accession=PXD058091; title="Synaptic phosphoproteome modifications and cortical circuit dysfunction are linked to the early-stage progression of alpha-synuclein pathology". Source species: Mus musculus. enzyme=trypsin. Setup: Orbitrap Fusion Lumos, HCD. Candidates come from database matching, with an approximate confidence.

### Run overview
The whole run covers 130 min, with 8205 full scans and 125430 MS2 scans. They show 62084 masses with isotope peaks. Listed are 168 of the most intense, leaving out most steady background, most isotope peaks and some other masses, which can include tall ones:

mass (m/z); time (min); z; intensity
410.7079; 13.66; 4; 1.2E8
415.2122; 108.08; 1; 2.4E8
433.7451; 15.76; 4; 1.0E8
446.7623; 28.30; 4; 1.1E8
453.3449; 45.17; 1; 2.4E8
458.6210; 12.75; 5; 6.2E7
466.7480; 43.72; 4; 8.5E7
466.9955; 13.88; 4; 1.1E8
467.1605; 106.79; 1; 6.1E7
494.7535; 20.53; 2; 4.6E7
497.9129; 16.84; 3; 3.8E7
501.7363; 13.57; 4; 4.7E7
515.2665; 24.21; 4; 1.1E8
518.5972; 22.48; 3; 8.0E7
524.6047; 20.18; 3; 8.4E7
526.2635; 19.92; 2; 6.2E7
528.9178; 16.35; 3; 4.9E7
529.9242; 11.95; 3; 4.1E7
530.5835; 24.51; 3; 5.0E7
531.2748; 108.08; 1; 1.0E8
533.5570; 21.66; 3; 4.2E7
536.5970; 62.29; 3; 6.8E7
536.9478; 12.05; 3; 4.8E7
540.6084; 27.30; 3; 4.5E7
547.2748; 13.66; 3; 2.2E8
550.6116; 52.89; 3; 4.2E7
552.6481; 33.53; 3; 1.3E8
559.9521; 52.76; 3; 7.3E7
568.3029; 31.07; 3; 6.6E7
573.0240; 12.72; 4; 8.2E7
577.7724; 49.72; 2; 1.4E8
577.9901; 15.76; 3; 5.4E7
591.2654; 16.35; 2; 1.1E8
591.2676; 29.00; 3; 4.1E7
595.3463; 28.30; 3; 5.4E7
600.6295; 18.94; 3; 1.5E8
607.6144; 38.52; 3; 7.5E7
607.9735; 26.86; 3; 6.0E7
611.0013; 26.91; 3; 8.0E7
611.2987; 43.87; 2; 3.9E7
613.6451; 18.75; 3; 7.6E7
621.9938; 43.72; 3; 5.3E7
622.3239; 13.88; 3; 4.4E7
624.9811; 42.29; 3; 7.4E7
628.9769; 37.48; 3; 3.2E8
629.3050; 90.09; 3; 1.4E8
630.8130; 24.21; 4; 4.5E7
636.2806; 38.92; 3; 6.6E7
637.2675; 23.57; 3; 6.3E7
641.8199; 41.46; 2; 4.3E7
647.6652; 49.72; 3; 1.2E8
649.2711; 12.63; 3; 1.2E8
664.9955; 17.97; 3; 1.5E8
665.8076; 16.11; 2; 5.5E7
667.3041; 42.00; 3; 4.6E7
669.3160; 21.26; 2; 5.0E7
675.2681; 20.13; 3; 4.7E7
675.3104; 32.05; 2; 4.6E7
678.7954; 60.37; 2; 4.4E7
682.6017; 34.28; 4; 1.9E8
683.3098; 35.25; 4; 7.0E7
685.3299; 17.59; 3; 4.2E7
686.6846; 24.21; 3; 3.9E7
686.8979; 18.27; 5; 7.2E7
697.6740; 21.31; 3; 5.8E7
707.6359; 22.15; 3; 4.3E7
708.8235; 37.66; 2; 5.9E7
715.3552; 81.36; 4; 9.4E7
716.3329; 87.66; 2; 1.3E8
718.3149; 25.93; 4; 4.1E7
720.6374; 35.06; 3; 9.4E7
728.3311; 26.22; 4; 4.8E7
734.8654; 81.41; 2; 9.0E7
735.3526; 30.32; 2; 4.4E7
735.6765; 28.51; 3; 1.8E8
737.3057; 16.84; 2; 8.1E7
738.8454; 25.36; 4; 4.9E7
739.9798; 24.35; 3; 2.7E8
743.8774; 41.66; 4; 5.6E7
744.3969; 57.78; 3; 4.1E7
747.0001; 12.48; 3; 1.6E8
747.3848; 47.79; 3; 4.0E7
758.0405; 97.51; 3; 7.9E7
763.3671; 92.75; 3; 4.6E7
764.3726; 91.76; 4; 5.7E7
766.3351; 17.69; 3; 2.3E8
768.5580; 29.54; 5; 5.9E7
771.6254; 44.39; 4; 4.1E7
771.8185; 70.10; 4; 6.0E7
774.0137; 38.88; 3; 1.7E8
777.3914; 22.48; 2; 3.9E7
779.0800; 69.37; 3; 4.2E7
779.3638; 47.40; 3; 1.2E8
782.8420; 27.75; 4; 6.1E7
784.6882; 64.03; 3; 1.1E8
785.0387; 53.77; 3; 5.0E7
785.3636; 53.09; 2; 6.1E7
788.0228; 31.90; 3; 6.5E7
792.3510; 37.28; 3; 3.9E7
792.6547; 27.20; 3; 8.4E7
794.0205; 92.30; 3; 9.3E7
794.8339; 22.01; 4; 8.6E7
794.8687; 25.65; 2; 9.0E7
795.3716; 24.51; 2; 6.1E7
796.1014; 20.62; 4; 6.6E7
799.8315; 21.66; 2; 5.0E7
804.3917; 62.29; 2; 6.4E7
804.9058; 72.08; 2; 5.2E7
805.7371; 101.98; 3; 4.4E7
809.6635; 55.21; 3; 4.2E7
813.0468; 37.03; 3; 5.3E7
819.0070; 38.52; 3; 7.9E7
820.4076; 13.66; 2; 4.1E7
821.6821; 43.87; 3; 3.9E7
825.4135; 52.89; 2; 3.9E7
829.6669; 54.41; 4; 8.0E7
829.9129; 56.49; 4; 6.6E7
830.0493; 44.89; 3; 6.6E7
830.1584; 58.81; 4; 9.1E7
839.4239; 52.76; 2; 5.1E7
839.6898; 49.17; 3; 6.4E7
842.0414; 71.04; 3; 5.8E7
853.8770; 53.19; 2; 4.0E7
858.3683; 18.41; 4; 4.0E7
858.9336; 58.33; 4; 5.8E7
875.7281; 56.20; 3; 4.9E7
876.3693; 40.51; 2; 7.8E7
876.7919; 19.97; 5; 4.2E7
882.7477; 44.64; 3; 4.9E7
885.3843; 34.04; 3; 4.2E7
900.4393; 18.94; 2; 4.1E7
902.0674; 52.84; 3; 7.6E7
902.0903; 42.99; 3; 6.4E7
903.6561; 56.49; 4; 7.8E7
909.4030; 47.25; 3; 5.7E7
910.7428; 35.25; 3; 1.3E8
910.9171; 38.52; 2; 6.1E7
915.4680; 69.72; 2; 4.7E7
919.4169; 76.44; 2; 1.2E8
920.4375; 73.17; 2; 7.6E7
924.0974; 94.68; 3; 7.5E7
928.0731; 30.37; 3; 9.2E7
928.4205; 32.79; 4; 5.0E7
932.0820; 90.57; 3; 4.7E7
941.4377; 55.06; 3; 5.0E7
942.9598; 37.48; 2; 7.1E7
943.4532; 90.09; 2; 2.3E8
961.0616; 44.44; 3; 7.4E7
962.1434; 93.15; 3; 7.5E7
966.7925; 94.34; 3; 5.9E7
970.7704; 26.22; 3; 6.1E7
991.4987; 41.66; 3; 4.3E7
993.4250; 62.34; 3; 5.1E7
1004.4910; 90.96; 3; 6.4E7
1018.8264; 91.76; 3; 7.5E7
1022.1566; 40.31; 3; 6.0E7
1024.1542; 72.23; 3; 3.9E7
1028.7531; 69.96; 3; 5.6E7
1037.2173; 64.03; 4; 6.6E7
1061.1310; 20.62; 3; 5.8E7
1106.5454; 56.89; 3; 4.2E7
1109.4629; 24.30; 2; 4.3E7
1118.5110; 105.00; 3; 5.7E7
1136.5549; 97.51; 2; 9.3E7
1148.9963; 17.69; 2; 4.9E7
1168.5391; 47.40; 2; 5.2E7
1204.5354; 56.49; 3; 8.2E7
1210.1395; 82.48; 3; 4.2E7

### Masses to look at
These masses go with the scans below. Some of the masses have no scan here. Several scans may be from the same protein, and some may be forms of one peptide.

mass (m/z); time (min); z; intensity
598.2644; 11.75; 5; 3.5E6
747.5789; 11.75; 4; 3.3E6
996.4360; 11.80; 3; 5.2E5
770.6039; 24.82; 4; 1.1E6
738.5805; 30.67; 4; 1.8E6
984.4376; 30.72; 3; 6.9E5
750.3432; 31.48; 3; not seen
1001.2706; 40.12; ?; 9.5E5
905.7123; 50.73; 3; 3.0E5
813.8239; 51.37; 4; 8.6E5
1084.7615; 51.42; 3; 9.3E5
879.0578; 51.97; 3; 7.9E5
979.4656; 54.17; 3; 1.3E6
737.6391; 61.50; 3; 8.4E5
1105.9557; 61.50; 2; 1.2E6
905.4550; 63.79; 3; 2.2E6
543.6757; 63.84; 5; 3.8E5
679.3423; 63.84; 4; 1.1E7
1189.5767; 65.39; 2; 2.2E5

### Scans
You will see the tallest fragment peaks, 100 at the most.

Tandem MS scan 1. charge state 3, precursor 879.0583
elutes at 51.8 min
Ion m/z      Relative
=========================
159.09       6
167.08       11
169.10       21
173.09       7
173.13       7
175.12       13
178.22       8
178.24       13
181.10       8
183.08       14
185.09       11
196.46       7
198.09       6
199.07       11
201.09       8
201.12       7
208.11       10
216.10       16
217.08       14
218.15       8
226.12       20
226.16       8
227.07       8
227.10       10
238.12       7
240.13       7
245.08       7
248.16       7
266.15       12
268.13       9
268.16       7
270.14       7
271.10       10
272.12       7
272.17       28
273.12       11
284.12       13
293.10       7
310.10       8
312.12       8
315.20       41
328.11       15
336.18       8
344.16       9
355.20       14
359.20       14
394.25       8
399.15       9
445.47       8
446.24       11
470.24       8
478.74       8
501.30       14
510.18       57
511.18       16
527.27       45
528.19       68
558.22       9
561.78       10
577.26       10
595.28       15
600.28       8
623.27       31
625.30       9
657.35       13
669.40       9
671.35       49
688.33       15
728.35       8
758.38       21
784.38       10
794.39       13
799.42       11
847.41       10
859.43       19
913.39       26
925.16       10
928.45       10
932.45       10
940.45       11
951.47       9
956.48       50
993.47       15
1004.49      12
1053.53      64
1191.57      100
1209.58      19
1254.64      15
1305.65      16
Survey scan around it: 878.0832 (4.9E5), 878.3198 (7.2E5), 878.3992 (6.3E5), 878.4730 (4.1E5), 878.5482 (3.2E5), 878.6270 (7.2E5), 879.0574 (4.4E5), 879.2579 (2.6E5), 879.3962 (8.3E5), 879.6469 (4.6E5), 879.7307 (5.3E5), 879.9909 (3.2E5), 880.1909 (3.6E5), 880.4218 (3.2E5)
Candidate peptides:
1) (pyro)-QAEDTISNASSQLSS(ph)PPTSPQSSPR (0.85)
2) (pyro)-QAEDTISNASSQLS(ph)SPPTSPQSSPR (0.10)
The fragments leave the site open.
Matched peaks (top candidate): int(SP-H2O) (167.08), int(AE-CO) (173.09), int(IS-CO) (173.13), y(1) (175.12), b(2) (183.08), int(SP) (185.09), int(SQ-H2O) (198.09), int(DT-H2O) (199.07), int(AE) (201.09), int(IS) (201.12), int(SQ) (216.10), int(DT) (217.08), int(PQ) (226.12), int(ED-H2O) (227.07), int(ED) (245.08), int(SSP) (272.12), y(2) (272.17), a(3) (284.12), b(3) (312.12), y(6)++ (336.18), y(3) (359.20), y(4) (446.24), y(9)++ (478.74), b(5)-H2O (510.18), y(10)++ (527.27), b(5) (528.19), y(11)-H3PO4++ (561.78), b(6)-H2O (623.27), y(6) (671.35), y(7) (758.38), y(8) (859.43), b(9) (913.39), y(9) (956.48), y(10) (1053.53), y(12)-H3PO4 (1209.58)

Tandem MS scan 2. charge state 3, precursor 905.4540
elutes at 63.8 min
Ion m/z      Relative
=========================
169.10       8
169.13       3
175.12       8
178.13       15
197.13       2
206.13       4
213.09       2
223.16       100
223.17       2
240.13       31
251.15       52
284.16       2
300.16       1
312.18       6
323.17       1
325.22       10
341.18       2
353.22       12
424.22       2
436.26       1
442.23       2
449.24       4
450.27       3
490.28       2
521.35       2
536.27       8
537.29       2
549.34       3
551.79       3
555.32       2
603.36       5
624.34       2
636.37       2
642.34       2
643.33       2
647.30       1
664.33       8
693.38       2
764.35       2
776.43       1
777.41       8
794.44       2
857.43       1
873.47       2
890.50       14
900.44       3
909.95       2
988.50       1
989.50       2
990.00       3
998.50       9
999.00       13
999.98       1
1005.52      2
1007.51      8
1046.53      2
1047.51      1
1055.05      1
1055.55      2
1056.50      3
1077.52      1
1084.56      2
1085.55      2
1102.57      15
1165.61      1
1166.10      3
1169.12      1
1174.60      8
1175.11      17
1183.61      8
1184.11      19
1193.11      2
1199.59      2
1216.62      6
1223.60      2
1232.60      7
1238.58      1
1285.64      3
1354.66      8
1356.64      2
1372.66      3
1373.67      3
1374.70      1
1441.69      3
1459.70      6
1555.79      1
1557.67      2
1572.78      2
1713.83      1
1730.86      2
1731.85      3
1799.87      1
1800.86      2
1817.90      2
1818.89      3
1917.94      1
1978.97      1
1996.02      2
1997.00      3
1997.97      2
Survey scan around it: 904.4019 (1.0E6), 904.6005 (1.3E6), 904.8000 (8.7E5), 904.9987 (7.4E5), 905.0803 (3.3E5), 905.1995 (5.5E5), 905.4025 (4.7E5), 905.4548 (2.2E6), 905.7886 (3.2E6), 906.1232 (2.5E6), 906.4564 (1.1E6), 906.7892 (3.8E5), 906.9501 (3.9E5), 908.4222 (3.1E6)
Candidate peptides:
1) HIPAALPVSGTLSSS(ph)NPDLLQSHHR (0.75)
2) HIPAALPVSGTLSS(ph)SNPDLLQSHHR (0.15)
3) HIPAALPVSGTLS(ph)SSNPDLLQSHHR (0.05)
The fragments leave the site open.
Matched peaks (top candidate): int(PA) (169.10), int(PV-CO) (169.13), y(1) (175.12), int(PV) (197.13), int(PD) (213.09), a(2) (223.16), int(PAA) (240.13), b(2) (251.15), int(PVS) (284.16), y(2) (312.18), int(PVSG) (341.18), int(IPAA) (353.22), int(PVSGT) (442.23), y(3) (449.24), int(PAALP) (450.27), b(5) (490.28), y(4) (536.27), int(PAALPV) (549.34), y(9)++ (551.79), int(PVSGTL) (555.32), b(6) (603.36), y(11)-H3PO4++ (643.33), y(5)-NH3 (647.30), y(5) (664.33), y(6) (777.41), y(7)-NH3 (873.47), y(7) (890.50), y(8)-NH3 (988.50), y(8) (1005.52), y(19)-H3PO4++ (1007.51), y(19)++ (1056.50), y(9)-H2O (1084.56), y(9)-NH3 (1085.55), y(9) (1102.57), y(23)-H3PO4++ (1183.61), y(23)-H3PO4++ 13C (1184.11), y(10)-NH3 (1199.59), y(10) (1216.62), y(23)-H2O++ (1223.60), y(23)++ (1232.60), y(11)-H3PO4 (1285.64), y(12)-H3PO4 (1372.66), y(12)-H3PO4 13C (1373.67), y(13)-H3PO4 (1459.70), y(13) (1557.67), y(14)-H3PO4 (1572.78), y(16)-H3PO4 (1730.86), y(16)-H3PO4 13C (1731.85), y(17)-H3PO4 (1817.90)

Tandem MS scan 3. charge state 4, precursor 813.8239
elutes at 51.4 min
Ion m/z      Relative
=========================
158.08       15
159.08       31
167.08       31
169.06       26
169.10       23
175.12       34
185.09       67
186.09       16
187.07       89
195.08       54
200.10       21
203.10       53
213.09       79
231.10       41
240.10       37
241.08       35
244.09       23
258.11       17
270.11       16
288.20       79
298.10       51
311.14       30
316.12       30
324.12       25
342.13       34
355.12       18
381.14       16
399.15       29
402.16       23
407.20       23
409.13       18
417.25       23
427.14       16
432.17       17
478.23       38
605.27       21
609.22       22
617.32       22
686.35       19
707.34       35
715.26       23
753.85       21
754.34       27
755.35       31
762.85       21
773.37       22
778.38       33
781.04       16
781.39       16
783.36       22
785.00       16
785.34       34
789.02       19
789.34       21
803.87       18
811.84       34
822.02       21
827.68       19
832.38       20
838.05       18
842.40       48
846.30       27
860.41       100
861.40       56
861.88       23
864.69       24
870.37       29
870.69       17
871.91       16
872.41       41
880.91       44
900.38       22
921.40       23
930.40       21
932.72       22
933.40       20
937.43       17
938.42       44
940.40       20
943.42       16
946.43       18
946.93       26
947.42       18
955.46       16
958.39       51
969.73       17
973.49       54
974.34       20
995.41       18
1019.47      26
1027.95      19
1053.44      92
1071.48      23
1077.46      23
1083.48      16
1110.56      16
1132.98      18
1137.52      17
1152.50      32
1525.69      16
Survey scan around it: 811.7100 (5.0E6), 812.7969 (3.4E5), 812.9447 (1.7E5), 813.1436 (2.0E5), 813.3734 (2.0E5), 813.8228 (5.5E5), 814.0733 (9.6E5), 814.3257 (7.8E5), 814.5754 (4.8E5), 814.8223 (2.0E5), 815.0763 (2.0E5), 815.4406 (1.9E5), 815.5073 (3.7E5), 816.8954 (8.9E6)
Candidate peptides:
1) ETEGEEQAQYMHVGS(ph)C(cam)QHLSSS(ph)AEELR (0.80)
2) ETEGEEQAQYMHVGS(ph)C(cam)QHLSS(ph)SAEELR (0.05)
The fragments leave the site open.
Matched peaks (top candidate): y(1) (175.12), a(2) (203.10), b(2)-H2O (213.09), b(2) (231.10), y(2) (288.20), int(EGE-H2O) (298.10), int(EGE) (316.12), b(3)-H2O (342.13), b(4)-H2O (399.15), y(3) (417.25), int(YMH) (432.17), y(5) (617.32), y(6)-H3PO4 (686.35), y(7)-H3PO4 (773.37), y(14)-H3PO4++ (811.84), y(8)-H3PO4 (860.41), y(8) (958.39), y(9)-H3PO4 (973.49), y(17)-H3PO4++ (995.41), y(9) (1071.48), y(10)-H3PO4 (1110.56)

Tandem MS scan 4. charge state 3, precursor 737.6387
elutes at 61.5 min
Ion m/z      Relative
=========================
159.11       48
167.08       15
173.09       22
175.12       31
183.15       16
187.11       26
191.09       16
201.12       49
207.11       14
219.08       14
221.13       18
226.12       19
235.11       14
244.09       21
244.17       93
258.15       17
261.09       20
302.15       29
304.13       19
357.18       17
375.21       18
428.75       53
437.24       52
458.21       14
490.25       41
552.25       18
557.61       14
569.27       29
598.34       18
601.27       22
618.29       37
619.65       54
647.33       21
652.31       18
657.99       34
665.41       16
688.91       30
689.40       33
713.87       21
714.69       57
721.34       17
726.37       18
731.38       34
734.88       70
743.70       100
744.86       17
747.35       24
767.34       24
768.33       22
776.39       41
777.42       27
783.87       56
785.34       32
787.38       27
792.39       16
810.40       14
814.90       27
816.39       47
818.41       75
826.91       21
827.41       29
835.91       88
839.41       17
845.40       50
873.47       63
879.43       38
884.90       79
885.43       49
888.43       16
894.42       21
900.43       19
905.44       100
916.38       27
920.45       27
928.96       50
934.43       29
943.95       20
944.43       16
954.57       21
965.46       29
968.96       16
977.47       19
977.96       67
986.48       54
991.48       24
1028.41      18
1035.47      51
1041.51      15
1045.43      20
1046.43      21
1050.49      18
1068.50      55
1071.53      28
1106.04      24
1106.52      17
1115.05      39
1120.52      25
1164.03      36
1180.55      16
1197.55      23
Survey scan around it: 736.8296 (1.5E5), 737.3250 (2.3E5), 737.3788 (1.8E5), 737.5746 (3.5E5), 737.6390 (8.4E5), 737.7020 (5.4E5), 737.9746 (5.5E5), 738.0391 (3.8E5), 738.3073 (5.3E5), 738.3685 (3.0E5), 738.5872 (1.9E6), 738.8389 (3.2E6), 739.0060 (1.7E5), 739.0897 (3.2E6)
Candidate peptides:
1) SVAS(ph)NQSEMEYSSLQDMPK (0.65)
2) SVASNQS(ph)EMEYSSLQDMPK (0.30)
The fragments leave the site open.
Matched peaks (top candidate): a(2) (159.11), b(2) (187.11), y(2) (244.17), b(3) (258.15), int(LQD) (357.18), y(3) (375.21), b(6)-H3PO4 (569.27), y(5)-NH3 (601.27), y(5) (618.29), y(6) (731.38), b(8)-H3PO4 (785.34), y(7) (818.41), y(8) (905.44), b(9)-H3PO4 (916.38), b(10)-H3PO4 (1045.43), b(10)-H3PO4 13C (1046.43), y(9)-H2O (1050.49), y(9) (1068.50), y(10) (1197.55)

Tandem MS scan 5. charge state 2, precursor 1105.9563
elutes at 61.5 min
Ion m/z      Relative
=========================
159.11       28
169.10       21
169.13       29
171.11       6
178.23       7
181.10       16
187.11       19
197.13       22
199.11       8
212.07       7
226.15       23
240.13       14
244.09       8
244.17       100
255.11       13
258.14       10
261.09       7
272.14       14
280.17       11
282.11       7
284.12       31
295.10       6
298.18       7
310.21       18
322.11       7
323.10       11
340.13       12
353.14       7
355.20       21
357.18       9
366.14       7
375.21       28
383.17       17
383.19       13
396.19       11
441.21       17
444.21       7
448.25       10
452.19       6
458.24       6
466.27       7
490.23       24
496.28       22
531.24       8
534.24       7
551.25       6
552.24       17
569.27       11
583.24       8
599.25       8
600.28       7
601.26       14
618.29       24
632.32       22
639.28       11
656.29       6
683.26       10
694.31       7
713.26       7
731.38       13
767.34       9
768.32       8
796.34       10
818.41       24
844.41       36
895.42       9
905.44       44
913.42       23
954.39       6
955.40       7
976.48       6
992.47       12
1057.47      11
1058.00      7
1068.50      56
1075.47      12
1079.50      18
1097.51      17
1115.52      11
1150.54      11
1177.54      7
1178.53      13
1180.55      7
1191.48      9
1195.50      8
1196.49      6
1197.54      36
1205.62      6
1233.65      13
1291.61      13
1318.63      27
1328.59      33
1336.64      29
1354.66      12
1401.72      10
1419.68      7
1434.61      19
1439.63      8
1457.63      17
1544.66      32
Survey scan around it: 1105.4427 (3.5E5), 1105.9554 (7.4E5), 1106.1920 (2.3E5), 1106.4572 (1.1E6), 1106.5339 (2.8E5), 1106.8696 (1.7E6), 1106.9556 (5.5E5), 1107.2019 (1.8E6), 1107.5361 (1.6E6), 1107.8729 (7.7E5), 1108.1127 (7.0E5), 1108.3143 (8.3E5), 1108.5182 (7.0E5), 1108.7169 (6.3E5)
Candidate peptides:
1) SVAS(ph)NQSEMEYSSLQDMPK (0.90)
Matched peaks: a(2) (159.11), b(2)-H2O (169.10), b(2) (187.11), y(2)-H2O (226.15), b(3)-H2O (240.13), y(2) (244.17), b(3) (258.14), int(LQD) (357.18), y(3) (375.21), b(5)-H3PO4 (441.21), int(SLQD) (444.21), y(4) (490.23), b(6)-H3PO4 (569.27), y(5)-H2O (600.28), y(5)-NH3 (601.26), y(5) (618.29), b(7)-H3PO4 (656.29), y(6) (731.38), y(7) (818.41), y(8) (905.44), y(9) (1068.50), y(10) (1197.54), y(11) (1328.59), y(12)-H2O (1439.63), y(12) (1457.63), y(13) (1544.66)

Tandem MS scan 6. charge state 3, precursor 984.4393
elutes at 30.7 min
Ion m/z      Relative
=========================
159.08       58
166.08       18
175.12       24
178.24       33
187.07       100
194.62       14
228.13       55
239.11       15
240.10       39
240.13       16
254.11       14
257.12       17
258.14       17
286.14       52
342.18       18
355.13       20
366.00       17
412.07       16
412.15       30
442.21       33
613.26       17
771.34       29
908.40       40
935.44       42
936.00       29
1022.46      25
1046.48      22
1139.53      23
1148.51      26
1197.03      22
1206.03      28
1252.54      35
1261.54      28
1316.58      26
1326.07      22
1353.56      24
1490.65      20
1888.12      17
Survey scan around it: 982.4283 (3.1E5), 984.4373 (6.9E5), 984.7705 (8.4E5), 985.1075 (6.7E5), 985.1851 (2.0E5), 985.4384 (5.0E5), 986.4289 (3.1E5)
Candidate peptides:
1) DAVQQDGFNSLNTAHTTENHGTGNHSAQ (0.90)
Matched peaks: a(2) (159.08), b(2) (187.07), int(VQ) (228.13), int(HT) (239.11), int(QQ) (257.12), a(3) (258.14), b(3) (286.14), y(4) (442.21), y(6) (613.26), y(8) (771.34), y(9) (908.40), y(10) (1022.46), y(12) (1252.54), y(13) (1353.56), y(14) (1490.65)

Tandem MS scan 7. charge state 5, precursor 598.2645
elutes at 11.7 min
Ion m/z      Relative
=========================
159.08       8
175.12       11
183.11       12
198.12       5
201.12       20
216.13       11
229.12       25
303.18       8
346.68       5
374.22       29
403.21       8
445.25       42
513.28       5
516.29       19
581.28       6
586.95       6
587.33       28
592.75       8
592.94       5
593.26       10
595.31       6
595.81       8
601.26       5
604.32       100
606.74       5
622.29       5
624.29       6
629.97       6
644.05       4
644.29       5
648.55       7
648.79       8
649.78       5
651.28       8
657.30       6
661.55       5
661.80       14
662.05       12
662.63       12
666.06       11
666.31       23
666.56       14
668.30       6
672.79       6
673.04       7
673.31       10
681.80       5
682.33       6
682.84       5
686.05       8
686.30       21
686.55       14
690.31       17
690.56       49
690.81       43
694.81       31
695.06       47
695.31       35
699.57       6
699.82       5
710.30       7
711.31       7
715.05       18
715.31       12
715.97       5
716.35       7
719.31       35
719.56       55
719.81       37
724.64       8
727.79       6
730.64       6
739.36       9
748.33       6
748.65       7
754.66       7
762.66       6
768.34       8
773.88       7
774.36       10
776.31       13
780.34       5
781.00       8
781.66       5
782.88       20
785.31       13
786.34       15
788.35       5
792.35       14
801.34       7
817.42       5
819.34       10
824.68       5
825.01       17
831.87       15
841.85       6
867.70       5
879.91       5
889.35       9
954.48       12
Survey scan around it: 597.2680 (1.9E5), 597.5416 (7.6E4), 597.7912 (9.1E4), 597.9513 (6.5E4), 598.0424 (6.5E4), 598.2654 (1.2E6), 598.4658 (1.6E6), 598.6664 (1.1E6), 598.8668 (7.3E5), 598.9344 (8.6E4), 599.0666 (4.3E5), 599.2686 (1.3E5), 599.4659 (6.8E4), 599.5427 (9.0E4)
Candidate peptides:
1) IDASKNEEDEGHSNSS(ph)PRHTEAAAAQR (0.95)
2) IDASKNEEDEGHSNS(ph)SPRHTEAAAAQR (0.05)
The fragments leave the site open.
Matched peaks (top candidate): y(1) (175.12), a(2) (201.12), b(2) (229.12), y(2) (303.18), y(3) (374.22), y(11)+++ (403.21), y(4) (445.25), y(5) (516.29), y(6) (587.33), y(11)-H2O++ (595.31), y(11)-NH3++ (595.81), y(11)++ (604.32), y(18)+++ (662.63), y(14)-H3PO4++ (739.36), y(15)-H3PO4++ (782.88), y(14)++ (788.35), y(8) (817.42), b(22)+++ (824.68), y(22)+++ (825.01), y(15)++ (831.87), b(16)-H3PO4++ (841.85), y(23)+++ (867.70), y(9) (954.48)

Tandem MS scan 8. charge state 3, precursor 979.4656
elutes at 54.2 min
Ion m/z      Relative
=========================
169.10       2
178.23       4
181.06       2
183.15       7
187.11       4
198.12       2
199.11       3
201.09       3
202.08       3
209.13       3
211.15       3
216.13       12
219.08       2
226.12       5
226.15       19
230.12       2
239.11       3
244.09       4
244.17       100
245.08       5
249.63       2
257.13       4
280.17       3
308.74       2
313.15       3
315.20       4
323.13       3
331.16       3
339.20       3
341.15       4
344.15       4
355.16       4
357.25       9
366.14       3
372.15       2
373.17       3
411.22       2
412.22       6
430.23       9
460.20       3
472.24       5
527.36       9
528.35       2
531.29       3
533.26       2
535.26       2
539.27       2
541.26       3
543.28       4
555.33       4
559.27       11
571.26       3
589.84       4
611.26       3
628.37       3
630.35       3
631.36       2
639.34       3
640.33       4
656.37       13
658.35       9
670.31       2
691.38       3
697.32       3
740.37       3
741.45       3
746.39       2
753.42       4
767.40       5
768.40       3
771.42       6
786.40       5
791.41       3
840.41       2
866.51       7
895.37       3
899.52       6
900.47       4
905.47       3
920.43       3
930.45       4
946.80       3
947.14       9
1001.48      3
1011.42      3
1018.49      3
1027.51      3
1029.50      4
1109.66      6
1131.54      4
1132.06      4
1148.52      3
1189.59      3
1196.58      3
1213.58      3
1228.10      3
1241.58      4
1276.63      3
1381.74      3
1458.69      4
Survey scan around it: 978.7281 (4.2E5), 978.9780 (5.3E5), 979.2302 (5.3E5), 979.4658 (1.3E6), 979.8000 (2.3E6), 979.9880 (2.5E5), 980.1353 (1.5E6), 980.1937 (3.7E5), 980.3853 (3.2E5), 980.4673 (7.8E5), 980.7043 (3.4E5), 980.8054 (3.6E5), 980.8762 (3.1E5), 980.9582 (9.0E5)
Candidate peptides:
1) VSKDEVQNEGTAAESDS(ph)PLKEDGLLPK (0.90)
2) VSKDEVQNEGTAAES(ph)DSPLKEDGLLPK (0.05)
The fragments leave the site open.
Matched peaks (top candidate): b(2)-H2O (169.10), int(PL-CO) (183.15), b(2) (187.11), int(SK-H2O) (198.12), int(AE) (201.09), int(PL) (211.15), int(SK) (216.13), y(2)-H2O (226.15), int(GTA) (230.12), int(NE) (244.09), y(2) (244.17), int(DE) (245.08), int(SKD-H2O) (313.15), b(3) (315.20), int(SKD) (331.16), int(DEV) (344.15), int(KDE-H2O) (355.16), y(3) (357.25), int(QNE) (372.15), int(KDE) (373.17), b(4)-H2O (412.22), b(4) (430.23), int(SKDE) (460.20), int(KDEV) (472.24), y(5) (527.36), b(5)-H2O (541.26), y(10)++ (555.33), b(5) (559.27), y(11)-H3PO4++ (589.84), a(6) (630.35), b(6)-H2O (640.33), b(6) (658.35), y(7)-H2O (753.42), b(7)-H2O (768.40), y(7) (771.42), b(7) (786.40), y(8) (899.52), y(18)-H3PO4++ (905.47), precursor-H3PO4+++ (946.80), precursor-H3PO4+++ 13C (947.14), b(9) (1029.50), y(10) (1109.66), b(12)-NH3 (1241.58), b(14) (1458.69)

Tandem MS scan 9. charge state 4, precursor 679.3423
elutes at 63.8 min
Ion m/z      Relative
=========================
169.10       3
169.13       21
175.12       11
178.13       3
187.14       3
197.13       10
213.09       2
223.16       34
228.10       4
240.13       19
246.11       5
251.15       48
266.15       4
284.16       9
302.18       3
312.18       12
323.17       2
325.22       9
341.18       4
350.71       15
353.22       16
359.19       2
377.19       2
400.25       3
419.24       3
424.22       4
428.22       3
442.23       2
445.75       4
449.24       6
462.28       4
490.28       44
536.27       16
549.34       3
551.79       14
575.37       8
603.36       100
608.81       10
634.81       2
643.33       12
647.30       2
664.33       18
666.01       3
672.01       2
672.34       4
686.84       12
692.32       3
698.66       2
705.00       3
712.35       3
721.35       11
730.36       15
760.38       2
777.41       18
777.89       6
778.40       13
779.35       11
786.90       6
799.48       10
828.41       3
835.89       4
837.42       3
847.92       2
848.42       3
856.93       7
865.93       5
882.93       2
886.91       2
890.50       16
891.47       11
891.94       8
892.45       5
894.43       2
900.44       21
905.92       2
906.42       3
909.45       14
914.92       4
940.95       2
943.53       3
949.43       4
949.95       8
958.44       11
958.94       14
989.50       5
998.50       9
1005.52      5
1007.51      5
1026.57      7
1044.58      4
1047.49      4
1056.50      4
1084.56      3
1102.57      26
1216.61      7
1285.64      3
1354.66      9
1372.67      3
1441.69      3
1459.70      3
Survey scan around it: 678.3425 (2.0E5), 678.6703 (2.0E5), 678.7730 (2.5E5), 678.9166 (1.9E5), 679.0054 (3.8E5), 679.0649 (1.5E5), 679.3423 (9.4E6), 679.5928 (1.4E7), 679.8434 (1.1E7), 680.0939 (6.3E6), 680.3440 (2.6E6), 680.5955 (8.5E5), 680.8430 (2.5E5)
Candidate peptides:
1) HIPAALPVSGTLSSS(ph)NPDLLQSHHR (0.95)
Matched peaks: int(PA) (169.10), int(PV-CO) (169.13), y(1) (175.12), int(PV) (197.13), int(PD) (213.09), a(2) (223.16), int(SGT-H2O) (228.10), int(PAA) (240.13), int(SGT) (246.11), b(2) (251.15), int(PVS-H2O) (266.15), int(PVS) (284.16), b(6)++ (302.18), y(2) (312.18), int(PVSG) (341.18), b(7)++ (350.71), int(IPAA) (353.22), int(SGTL) (359.19), b(8)++ (400.25), b(4) (419.24), int(PVSGT) (442.23), y(7)++ (445.75), y(3) (449.24), a(5) (462.28), b(5) (490.28), y(4) (536.27), int(PAALPV) (549.34), y(9)++ (551.79), a(6) (575.37), b(6) (603.36), y(10)++ (608.81), y(11)-H3PO4++ (643.33), y(5)-NH3 (647.30), y(5) (664.33), y(12)-H3PO4++ (686.84), y(13)-H3PO4++ (730.36), y(6)-NH3 (760.38), y(6) (777.41), y(13)++ (779.35), y(14)-H3PO4++ (786.90), b(8) (799.48), y(14)++ (835.89), y(15)-H3PO4++ (837.42), y(16)-H3PO4++ (865.93), y(7) (890.50), y(16)-H2O++ (905.92), y(16)-H2O++ 13C (906.42), y(17)-H3PO4++ (909.45), y(16)++ (914.92), b(10) (943.53), y(17)-H2O++ (949.43), y(17)++ (958.44), y(17)++ 13C (958.94), y(8) (1005.52), y(19)-H3PO4++ (1007.51), b(11)-H2O (1026.57), b(11) (1044.58), y(19)-H2O++ (1047.49), y(19)++ (1056.50), y(9)-H2O (1084.56), y(9) (1102.57), y(10) (1216.61), y(11)-H3PO4 (1285.64), y(12)-H3PO4 (1372.67), y(13)-H3PO4 (1459.70)

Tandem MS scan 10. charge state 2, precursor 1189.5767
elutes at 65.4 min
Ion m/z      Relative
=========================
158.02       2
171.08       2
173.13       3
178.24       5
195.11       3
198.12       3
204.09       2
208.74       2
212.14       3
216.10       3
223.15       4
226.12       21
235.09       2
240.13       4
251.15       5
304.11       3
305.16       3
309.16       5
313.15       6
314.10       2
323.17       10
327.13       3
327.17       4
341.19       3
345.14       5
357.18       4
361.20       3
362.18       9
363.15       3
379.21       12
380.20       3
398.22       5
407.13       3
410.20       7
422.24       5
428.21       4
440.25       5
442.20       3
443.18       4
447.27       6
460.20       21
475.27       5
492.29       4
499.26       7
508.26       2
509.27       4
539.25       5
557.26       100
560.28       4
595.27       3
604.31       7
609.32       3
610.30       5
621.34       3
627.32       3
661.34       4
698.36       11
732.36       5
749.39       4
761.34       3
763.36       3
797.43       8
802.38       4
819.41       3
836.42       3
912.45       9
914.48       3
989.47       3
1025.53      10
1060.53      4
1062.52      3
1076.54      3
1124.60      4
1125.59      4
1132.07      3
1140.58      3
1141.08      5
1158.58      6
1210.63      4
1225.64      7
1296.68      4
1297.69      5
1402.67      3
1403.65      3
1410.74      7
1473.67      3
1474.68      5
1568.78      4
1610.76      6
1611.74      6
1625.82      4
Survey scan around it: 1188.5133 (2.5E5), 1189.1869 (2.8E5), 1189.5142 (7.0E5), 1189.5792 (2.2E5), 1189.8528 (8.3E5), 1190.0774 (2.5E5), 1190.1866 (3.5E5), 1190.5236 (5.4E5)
Candidate peptides:
1) S(ph)LGSLSQGSANATVLDVAQTGGHK (0.85)
2) SLGS(ph)LSQGSANATVLDVAQTGGHK (0.10)
The fragments leave the site open.
Matched peaks (top candidate): int(GSA) (216.10), b(3)-H3PO4 (240.13), b(4)-H3PO4 (327.17), y(3) (341.19), y(4) (398.22), b(4)-H2O (407.13), b(5)-H3PO4 (440.25), y(5) (499.26), y(12)-H2O++ (604.31), y(6)-NH3 (610.30), y(6) (627.32), y(7) (698.36), y(8) (797.43), y(9) (912.45), y(10) (1025.53), y(11) (1124.60), precursor-H3PO4++ (1140.58), precursor-H3PO4++ 13C (1141.08), y(12) (1225.64), y(13) (1296.68), y(13) 13C (1297.69), y(14) (1410.74), y(16) (1568.78), y(17) (1625.82)

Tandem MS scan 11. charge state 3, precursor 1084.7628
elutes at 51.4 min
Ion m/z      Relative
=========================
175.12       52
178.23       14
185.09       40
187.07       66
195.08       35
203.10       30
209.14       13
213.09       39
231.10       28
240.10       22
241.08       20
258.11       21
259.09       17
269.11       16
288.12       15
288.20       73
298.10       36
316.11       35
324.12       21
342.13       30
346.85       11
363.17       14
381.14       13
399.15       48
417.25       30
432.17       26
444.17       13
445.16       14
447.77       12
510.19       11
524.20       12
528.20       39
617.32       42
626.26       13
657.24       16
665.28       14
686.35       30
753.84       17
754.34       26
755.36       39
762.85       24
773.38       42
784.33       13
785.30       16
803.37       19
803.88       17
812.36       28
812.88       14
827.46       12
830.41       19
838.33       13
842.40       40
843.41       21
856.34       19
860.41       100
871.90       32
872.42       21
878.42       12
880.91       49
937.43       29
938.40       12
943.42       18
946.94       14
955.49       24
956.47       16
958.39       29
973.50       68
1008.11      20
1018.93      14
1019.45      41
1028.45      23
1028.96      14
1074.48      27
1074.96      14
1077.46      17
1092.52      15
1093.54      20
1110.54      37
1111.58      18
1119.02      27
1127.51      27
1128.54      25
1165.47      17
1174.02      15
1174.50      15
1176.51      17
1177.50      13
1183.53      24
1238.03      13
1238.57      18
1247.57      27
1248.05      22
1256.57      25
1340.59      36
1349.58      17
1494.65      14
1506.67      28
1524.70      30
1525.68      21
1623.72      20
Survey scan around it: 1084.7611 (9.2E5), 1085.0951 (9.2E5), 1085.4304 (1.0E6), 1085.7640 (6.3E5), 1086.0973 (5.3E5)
Candidate peptides:
1) ETEGEEQAQYMHVGS(ph)C(cam)QHLSSS(ph)AEELR (0.75)
2) ETEGEEQAQY(ph)MHVGSC(cam)QHLSSS(ph)AEELR (0.10)
The fragments leave the site open.
Matched peaks (top candidate): y(1) (175.12), a(2) (203.10), b(2)-H2O (213.09), b(2) (231.10), int(TEG) (288.12), y(2) (288.20), int(EGE-H2O) (298.10), int(EGE) (316.11), b(3)-H2O (342.13), int(AQY) (363.17), b(4)-H2O (399.15), y(3) (417.25), int(YMH) (432.17), int(GEEQ) (444.17), int(EGEE) (445.16), b(5)-H2O (528.20), y(5) (617.32), b(6)-H2O (657.24), y(6)-H3PO4 (686.35), y(7)-H3PO4 (773.38), y(6) (784.33), b(7)-H2O (785.30), b(8)-H2O (856.34), y(8)-H3PO4 (860.41), y(8) (958.39), y(9)-H3PO4 (973.50), b(10) (1165.47), y(20)-H3PO4++ (1176.51)

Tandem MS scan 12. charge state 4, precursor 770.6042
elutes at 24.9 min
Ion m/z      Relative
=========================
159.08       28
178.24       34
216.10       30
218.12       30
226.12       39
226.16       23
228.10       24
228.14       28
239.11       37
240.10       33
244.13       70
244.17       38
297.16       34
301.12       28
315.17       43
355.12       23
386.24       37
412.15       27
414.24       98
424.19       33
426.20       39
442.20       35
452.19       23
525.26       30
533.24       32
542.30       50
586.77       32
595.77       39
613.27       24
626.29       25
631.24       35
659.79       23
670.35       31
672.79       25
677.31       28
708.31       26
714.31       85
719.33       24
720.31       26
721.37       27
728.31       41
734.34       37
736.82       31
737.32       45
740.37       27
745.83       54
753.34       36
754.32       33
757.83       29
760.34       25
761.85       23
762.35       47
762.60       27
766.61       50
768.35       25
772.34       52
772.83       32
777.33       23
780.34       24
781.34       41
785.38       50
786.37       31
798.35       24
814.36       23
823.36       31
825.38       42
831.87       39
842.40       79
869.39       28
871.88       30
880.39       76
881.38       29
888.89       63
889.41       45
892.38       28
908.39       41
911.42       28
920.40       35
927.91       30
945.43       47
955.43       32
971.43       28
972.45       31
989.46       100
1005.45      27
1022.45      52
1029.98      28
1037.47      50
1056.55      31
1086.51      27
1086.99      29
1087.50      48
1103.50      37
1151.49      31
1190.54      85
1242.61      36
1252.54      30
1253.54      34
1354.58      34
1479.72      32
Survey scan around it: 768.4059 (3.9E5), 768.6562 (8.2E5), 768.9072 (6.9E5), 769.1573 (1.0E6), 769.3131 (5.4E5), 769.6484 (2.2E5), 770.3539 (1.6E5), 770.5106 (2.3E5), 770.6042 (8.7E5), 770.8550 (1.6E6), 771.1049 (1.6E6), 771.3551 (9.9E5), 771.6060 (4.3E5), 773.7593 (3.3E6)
Against scan 6, the neutral mass is about 128.09 Da heavier. The peaks in common include that scan's y(4), y(6), y(9), y(10) and y(12). Moved by the same mass: scan 6's b(2) to 315.17 (b(3) here), b(3) to 414.24 (b(4) here).
Candidate peptides:
1) KDAVQQDGFNSLNTAHTTENHGTGNHSAQ (0.99)
Matched peaks: int(GT) (159.08), int(NT) (216.10), y(2) (218.12), b(2)-H2O (226.12), int(VQ) (228.14), int(HT) (239.11), b(2) (244.13), b(3)-H2O (297.16), int(QDG) (301.12), b(3) (315.17), a(4) (386.24), b(4) (414.24), y(4)-H2O (424.19), y(4) (442.20), b(5)-NH3 (525.26), b(5) (542.30), b(11)-H2O++ (586.77), b(11)++ (595.77), y(6) (613.27), b(6) (670.35), y(13)++ (677.31), y(7) (714.31), y(14)-H2O++ (736.82), y(14)-NH3++ (737.32), y(14)++ (745.83), y(8)-NH3 (754.32), b(7)-NH3 (768.35), y(15)-H2O++ (772.34), y(15)-NH3++ (772.83), y(15)++ (781.34), b(7) (785.38), b(15)-H2O++ (786.37), y(16)-NH3++ (823.36), b(8)-NH3 (825.38), y(16)++ (831.87), b(8) (842.40), y(17)-NH3++ (880.39), y(17)++ (888.89), y(9) (908.39), y(18)++ (945.43), b(9)-NH3 (972.45), b(9) (989.46), y(10) (1022.45), y(20)-NH3++ (1037.47), b(20)++ (1086.51), b(10) (1103.50), y(11) (1151.49), b(11) (1190.54), y(12) (1252.54), y(12) 13C (1253.54)

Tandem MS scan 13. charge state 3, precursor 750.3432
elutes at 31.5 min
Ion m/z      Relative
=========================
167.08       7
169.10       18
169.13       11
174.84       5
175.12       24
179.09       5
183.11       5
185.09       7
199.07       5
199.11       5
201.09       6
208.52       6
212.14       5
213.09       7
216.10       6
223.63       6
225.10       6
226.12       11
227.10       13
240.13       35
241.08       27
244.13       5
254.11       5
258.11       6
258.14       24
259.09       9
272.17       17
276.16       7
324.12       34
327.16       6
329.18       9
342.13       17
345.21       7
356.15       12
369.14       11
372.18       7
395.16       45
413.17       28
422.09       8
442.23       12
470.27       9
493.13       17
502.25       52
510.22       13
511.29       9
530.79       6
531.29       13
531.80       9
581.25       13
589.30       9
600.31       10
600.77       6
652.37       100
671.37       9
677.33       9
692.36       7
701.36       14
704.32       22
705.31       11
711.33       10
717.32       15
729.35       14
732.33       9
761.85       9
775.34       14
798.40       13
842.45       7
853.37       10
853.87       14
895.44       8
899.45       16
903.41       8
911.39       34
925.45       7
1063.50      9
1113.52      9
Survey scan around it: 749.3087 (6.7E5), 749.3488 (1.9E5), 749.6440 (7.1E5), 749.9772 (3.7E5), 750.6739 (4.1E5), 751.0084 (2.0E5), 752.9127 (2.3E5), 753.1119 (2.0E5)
Candidate peptides:
1) (ac)-SELNTKT(ph)PPAANQASDPEEK (0.75)
2) (ac)-SELNT(ph)KTPPAANQASDPEEK (0.15)
The fragments leave the site open.
Matched peaks (top candidate): int(PAA) (240.13), b(2)-H2O (241.08), y(2)-H2O (258.14), b(2) (259.09), y(2) (276.16), int(DPE-H2O) (324.12), int(LNT) (329.18), int(DPE) (342.13), int(PEE) (356.15), b(3) (372.18), y(4) (502.25), b(10)++ (581.25), y(13)++ (677.33), y(6) (704.32), y(7) (775.34), b(7)-H3PO4 (798.40), b(8)-H3PO4 (895.44), y(8) (903.41)

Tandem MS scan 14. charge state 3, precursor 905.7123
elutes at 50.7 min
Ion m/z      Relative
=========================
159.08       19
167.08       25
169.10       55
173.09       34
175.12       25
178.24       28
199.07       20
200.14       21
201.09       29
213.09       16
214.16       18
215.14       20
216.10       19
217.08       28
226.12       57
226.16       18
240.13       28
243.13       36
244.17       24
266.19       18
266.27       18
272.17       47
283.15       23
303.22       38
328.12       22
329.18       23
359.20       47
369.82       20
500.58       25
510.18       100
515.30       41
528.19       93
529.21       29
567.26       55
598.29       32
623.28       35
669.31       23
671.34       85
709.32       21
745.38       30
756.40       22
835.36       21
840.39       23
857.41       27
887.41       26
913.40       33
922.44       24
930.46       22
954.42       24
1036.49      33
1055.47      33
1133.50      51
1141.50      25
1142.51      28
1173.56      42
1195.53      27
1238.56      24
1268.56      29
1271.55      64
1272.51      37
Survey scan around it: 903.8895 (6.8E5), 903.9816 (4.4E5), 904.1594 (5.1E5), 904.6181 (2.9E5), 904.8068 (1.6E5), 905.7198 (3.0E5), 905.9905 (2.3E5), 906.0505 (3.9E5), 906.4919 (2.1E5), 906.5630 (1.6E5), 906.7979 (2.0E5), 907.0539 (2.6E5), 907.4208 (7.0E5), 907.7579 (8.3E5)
Candidate peptides:
1) (pyro)-QAEDTISNASSQLSS(ph)PPTS(ph)PQSSPR (0.40)
2) (pyro)-QAEDTISNASSQLS(ph)SPPTS(ph)PQSSPR (0.15)
3) (pyro)-QAEDTISNASS(ph)QLSSPPTS(ph)PQSSPR (0.05)
4) (pyro)-QAEDTISNASSQLSS(ph)PPT(ph)SPQSSPR (0.05)
The fragments leave the site open.
Matched peaks (top candidate): y(1) (175.12), y(2) (272.17), int(SQL) (329.18), y(3) (359.20), b(5)-H2O (510.18), b(5) (528.19), y(10)++ (567.26), y(6) (671.34), b(9) (913.40), y(10) (1133.50)

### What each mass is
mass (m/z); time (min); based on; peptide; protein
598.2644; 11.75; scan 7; IDASKNEEDEGHSNSS(ph)PRHTEAAAAQR (site uncertain); Hnrnpd
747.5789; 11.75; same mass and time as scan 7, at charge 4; IDASKNEEDEGHSNSS(ph)PRHTEAAAAQR (site uncertain); Hnrnpd
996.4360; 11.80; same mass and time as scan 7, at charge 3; IDASKNEEDEGHSNSS(ph)PRHTEAAAAQR (site uncertain); Hnrnpd
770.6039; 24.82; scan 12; KDAVQQDGFNSLNTAHTTENHGTGNHSAQ; Ppp3cb
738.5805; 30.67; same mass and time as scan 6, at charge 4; DAVQQDGFNSLNTAHTTENHGTGNHSAQ; Ppp3cb
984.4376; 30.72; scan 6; DAVQQDGFNSLNTAHTTENHGTGNHSAQ; Ppp3cb
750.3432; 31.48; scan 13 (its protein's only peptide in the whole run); (ac)-SELNTKT(ph)PPAANQASDPEEK (site uncertain); Pcp4l1 (rests on one peptide)
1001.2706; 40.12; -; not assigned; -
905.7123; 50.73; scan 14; (pyro)-QAEDTISNASSQLSS(ph)PPTS(ph)PQSSPR (only a guess); Rapgef2, if the peptide is right
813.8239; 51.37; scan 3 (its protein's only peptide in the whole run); ETEGEEQAQYMHVGS(ph)C(cam)QHLSSS(ph)AEELR (site uncertain); Kcna3 (rests on one peptide)
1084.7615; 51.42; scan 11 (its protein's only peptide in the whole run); ETEGEEQAQYMHVGS(ph)C(cam)QHLSSS(ph)AEELR (site uncertain); Kcna3 (rests on one peptide)
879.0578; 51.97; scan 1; (pyro)-QAEDTISNASSQLSS(ph)PPTSPQSSPR (site uncertain); Rapgef2
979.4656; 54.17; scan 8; VSKDEVQNEGTAAESDS(ph)PLKEDGLLPK (site uncertain); Ccar2
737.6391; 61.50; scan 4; SVAS(ph)NQSEMEYSSLQDMPK (site uncertain); Ccar2
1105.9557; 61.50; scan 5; SVAS(ph)NQSEMEYSSLQDMPK; Ccar2
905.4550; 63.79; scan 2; HIPAALPVSGTLSSS(ph)NPDLLQSHHR (site uncertain); Rapgef2
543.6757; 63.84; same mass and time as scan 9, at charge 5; HIPAALPVSGTLSSS(ph)NPDLLQSHHR; Rapgef2
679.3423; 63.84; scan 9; HIPAALPVSGTLSSS(ph)NPDLLQSHHR; Rapgef2
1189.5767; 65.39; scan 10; S(ph)LGSLSQGSANATVLDVAQTGGHK (site uncertain); Rapgef2

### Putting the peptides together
- Scans 1, 2, 9 and 10: 3 peptides of Rap guanine nucleotide exchange factor 2 (Rapgef2, Q8CHG7). These scans cover residues 571-595, 930-953 and 1101-1125 of its 1496 residues. Scan 14 may belong here too.
- Scans 4, 5 and 8: 2 peptides of Cell cycle and apoptosis regulator protein 2 (Ccar2, Q8VDP4). These scans cover residues 596-622 and 674-692 of its 922 residues.
- Scans 6 and 12: 2 peptides of Serine/threonine-protein phosphatase 2B catalytic subunit beta isoform (Ppp3cb, P48453). These scans cover residues 497-525 of its 525 residues.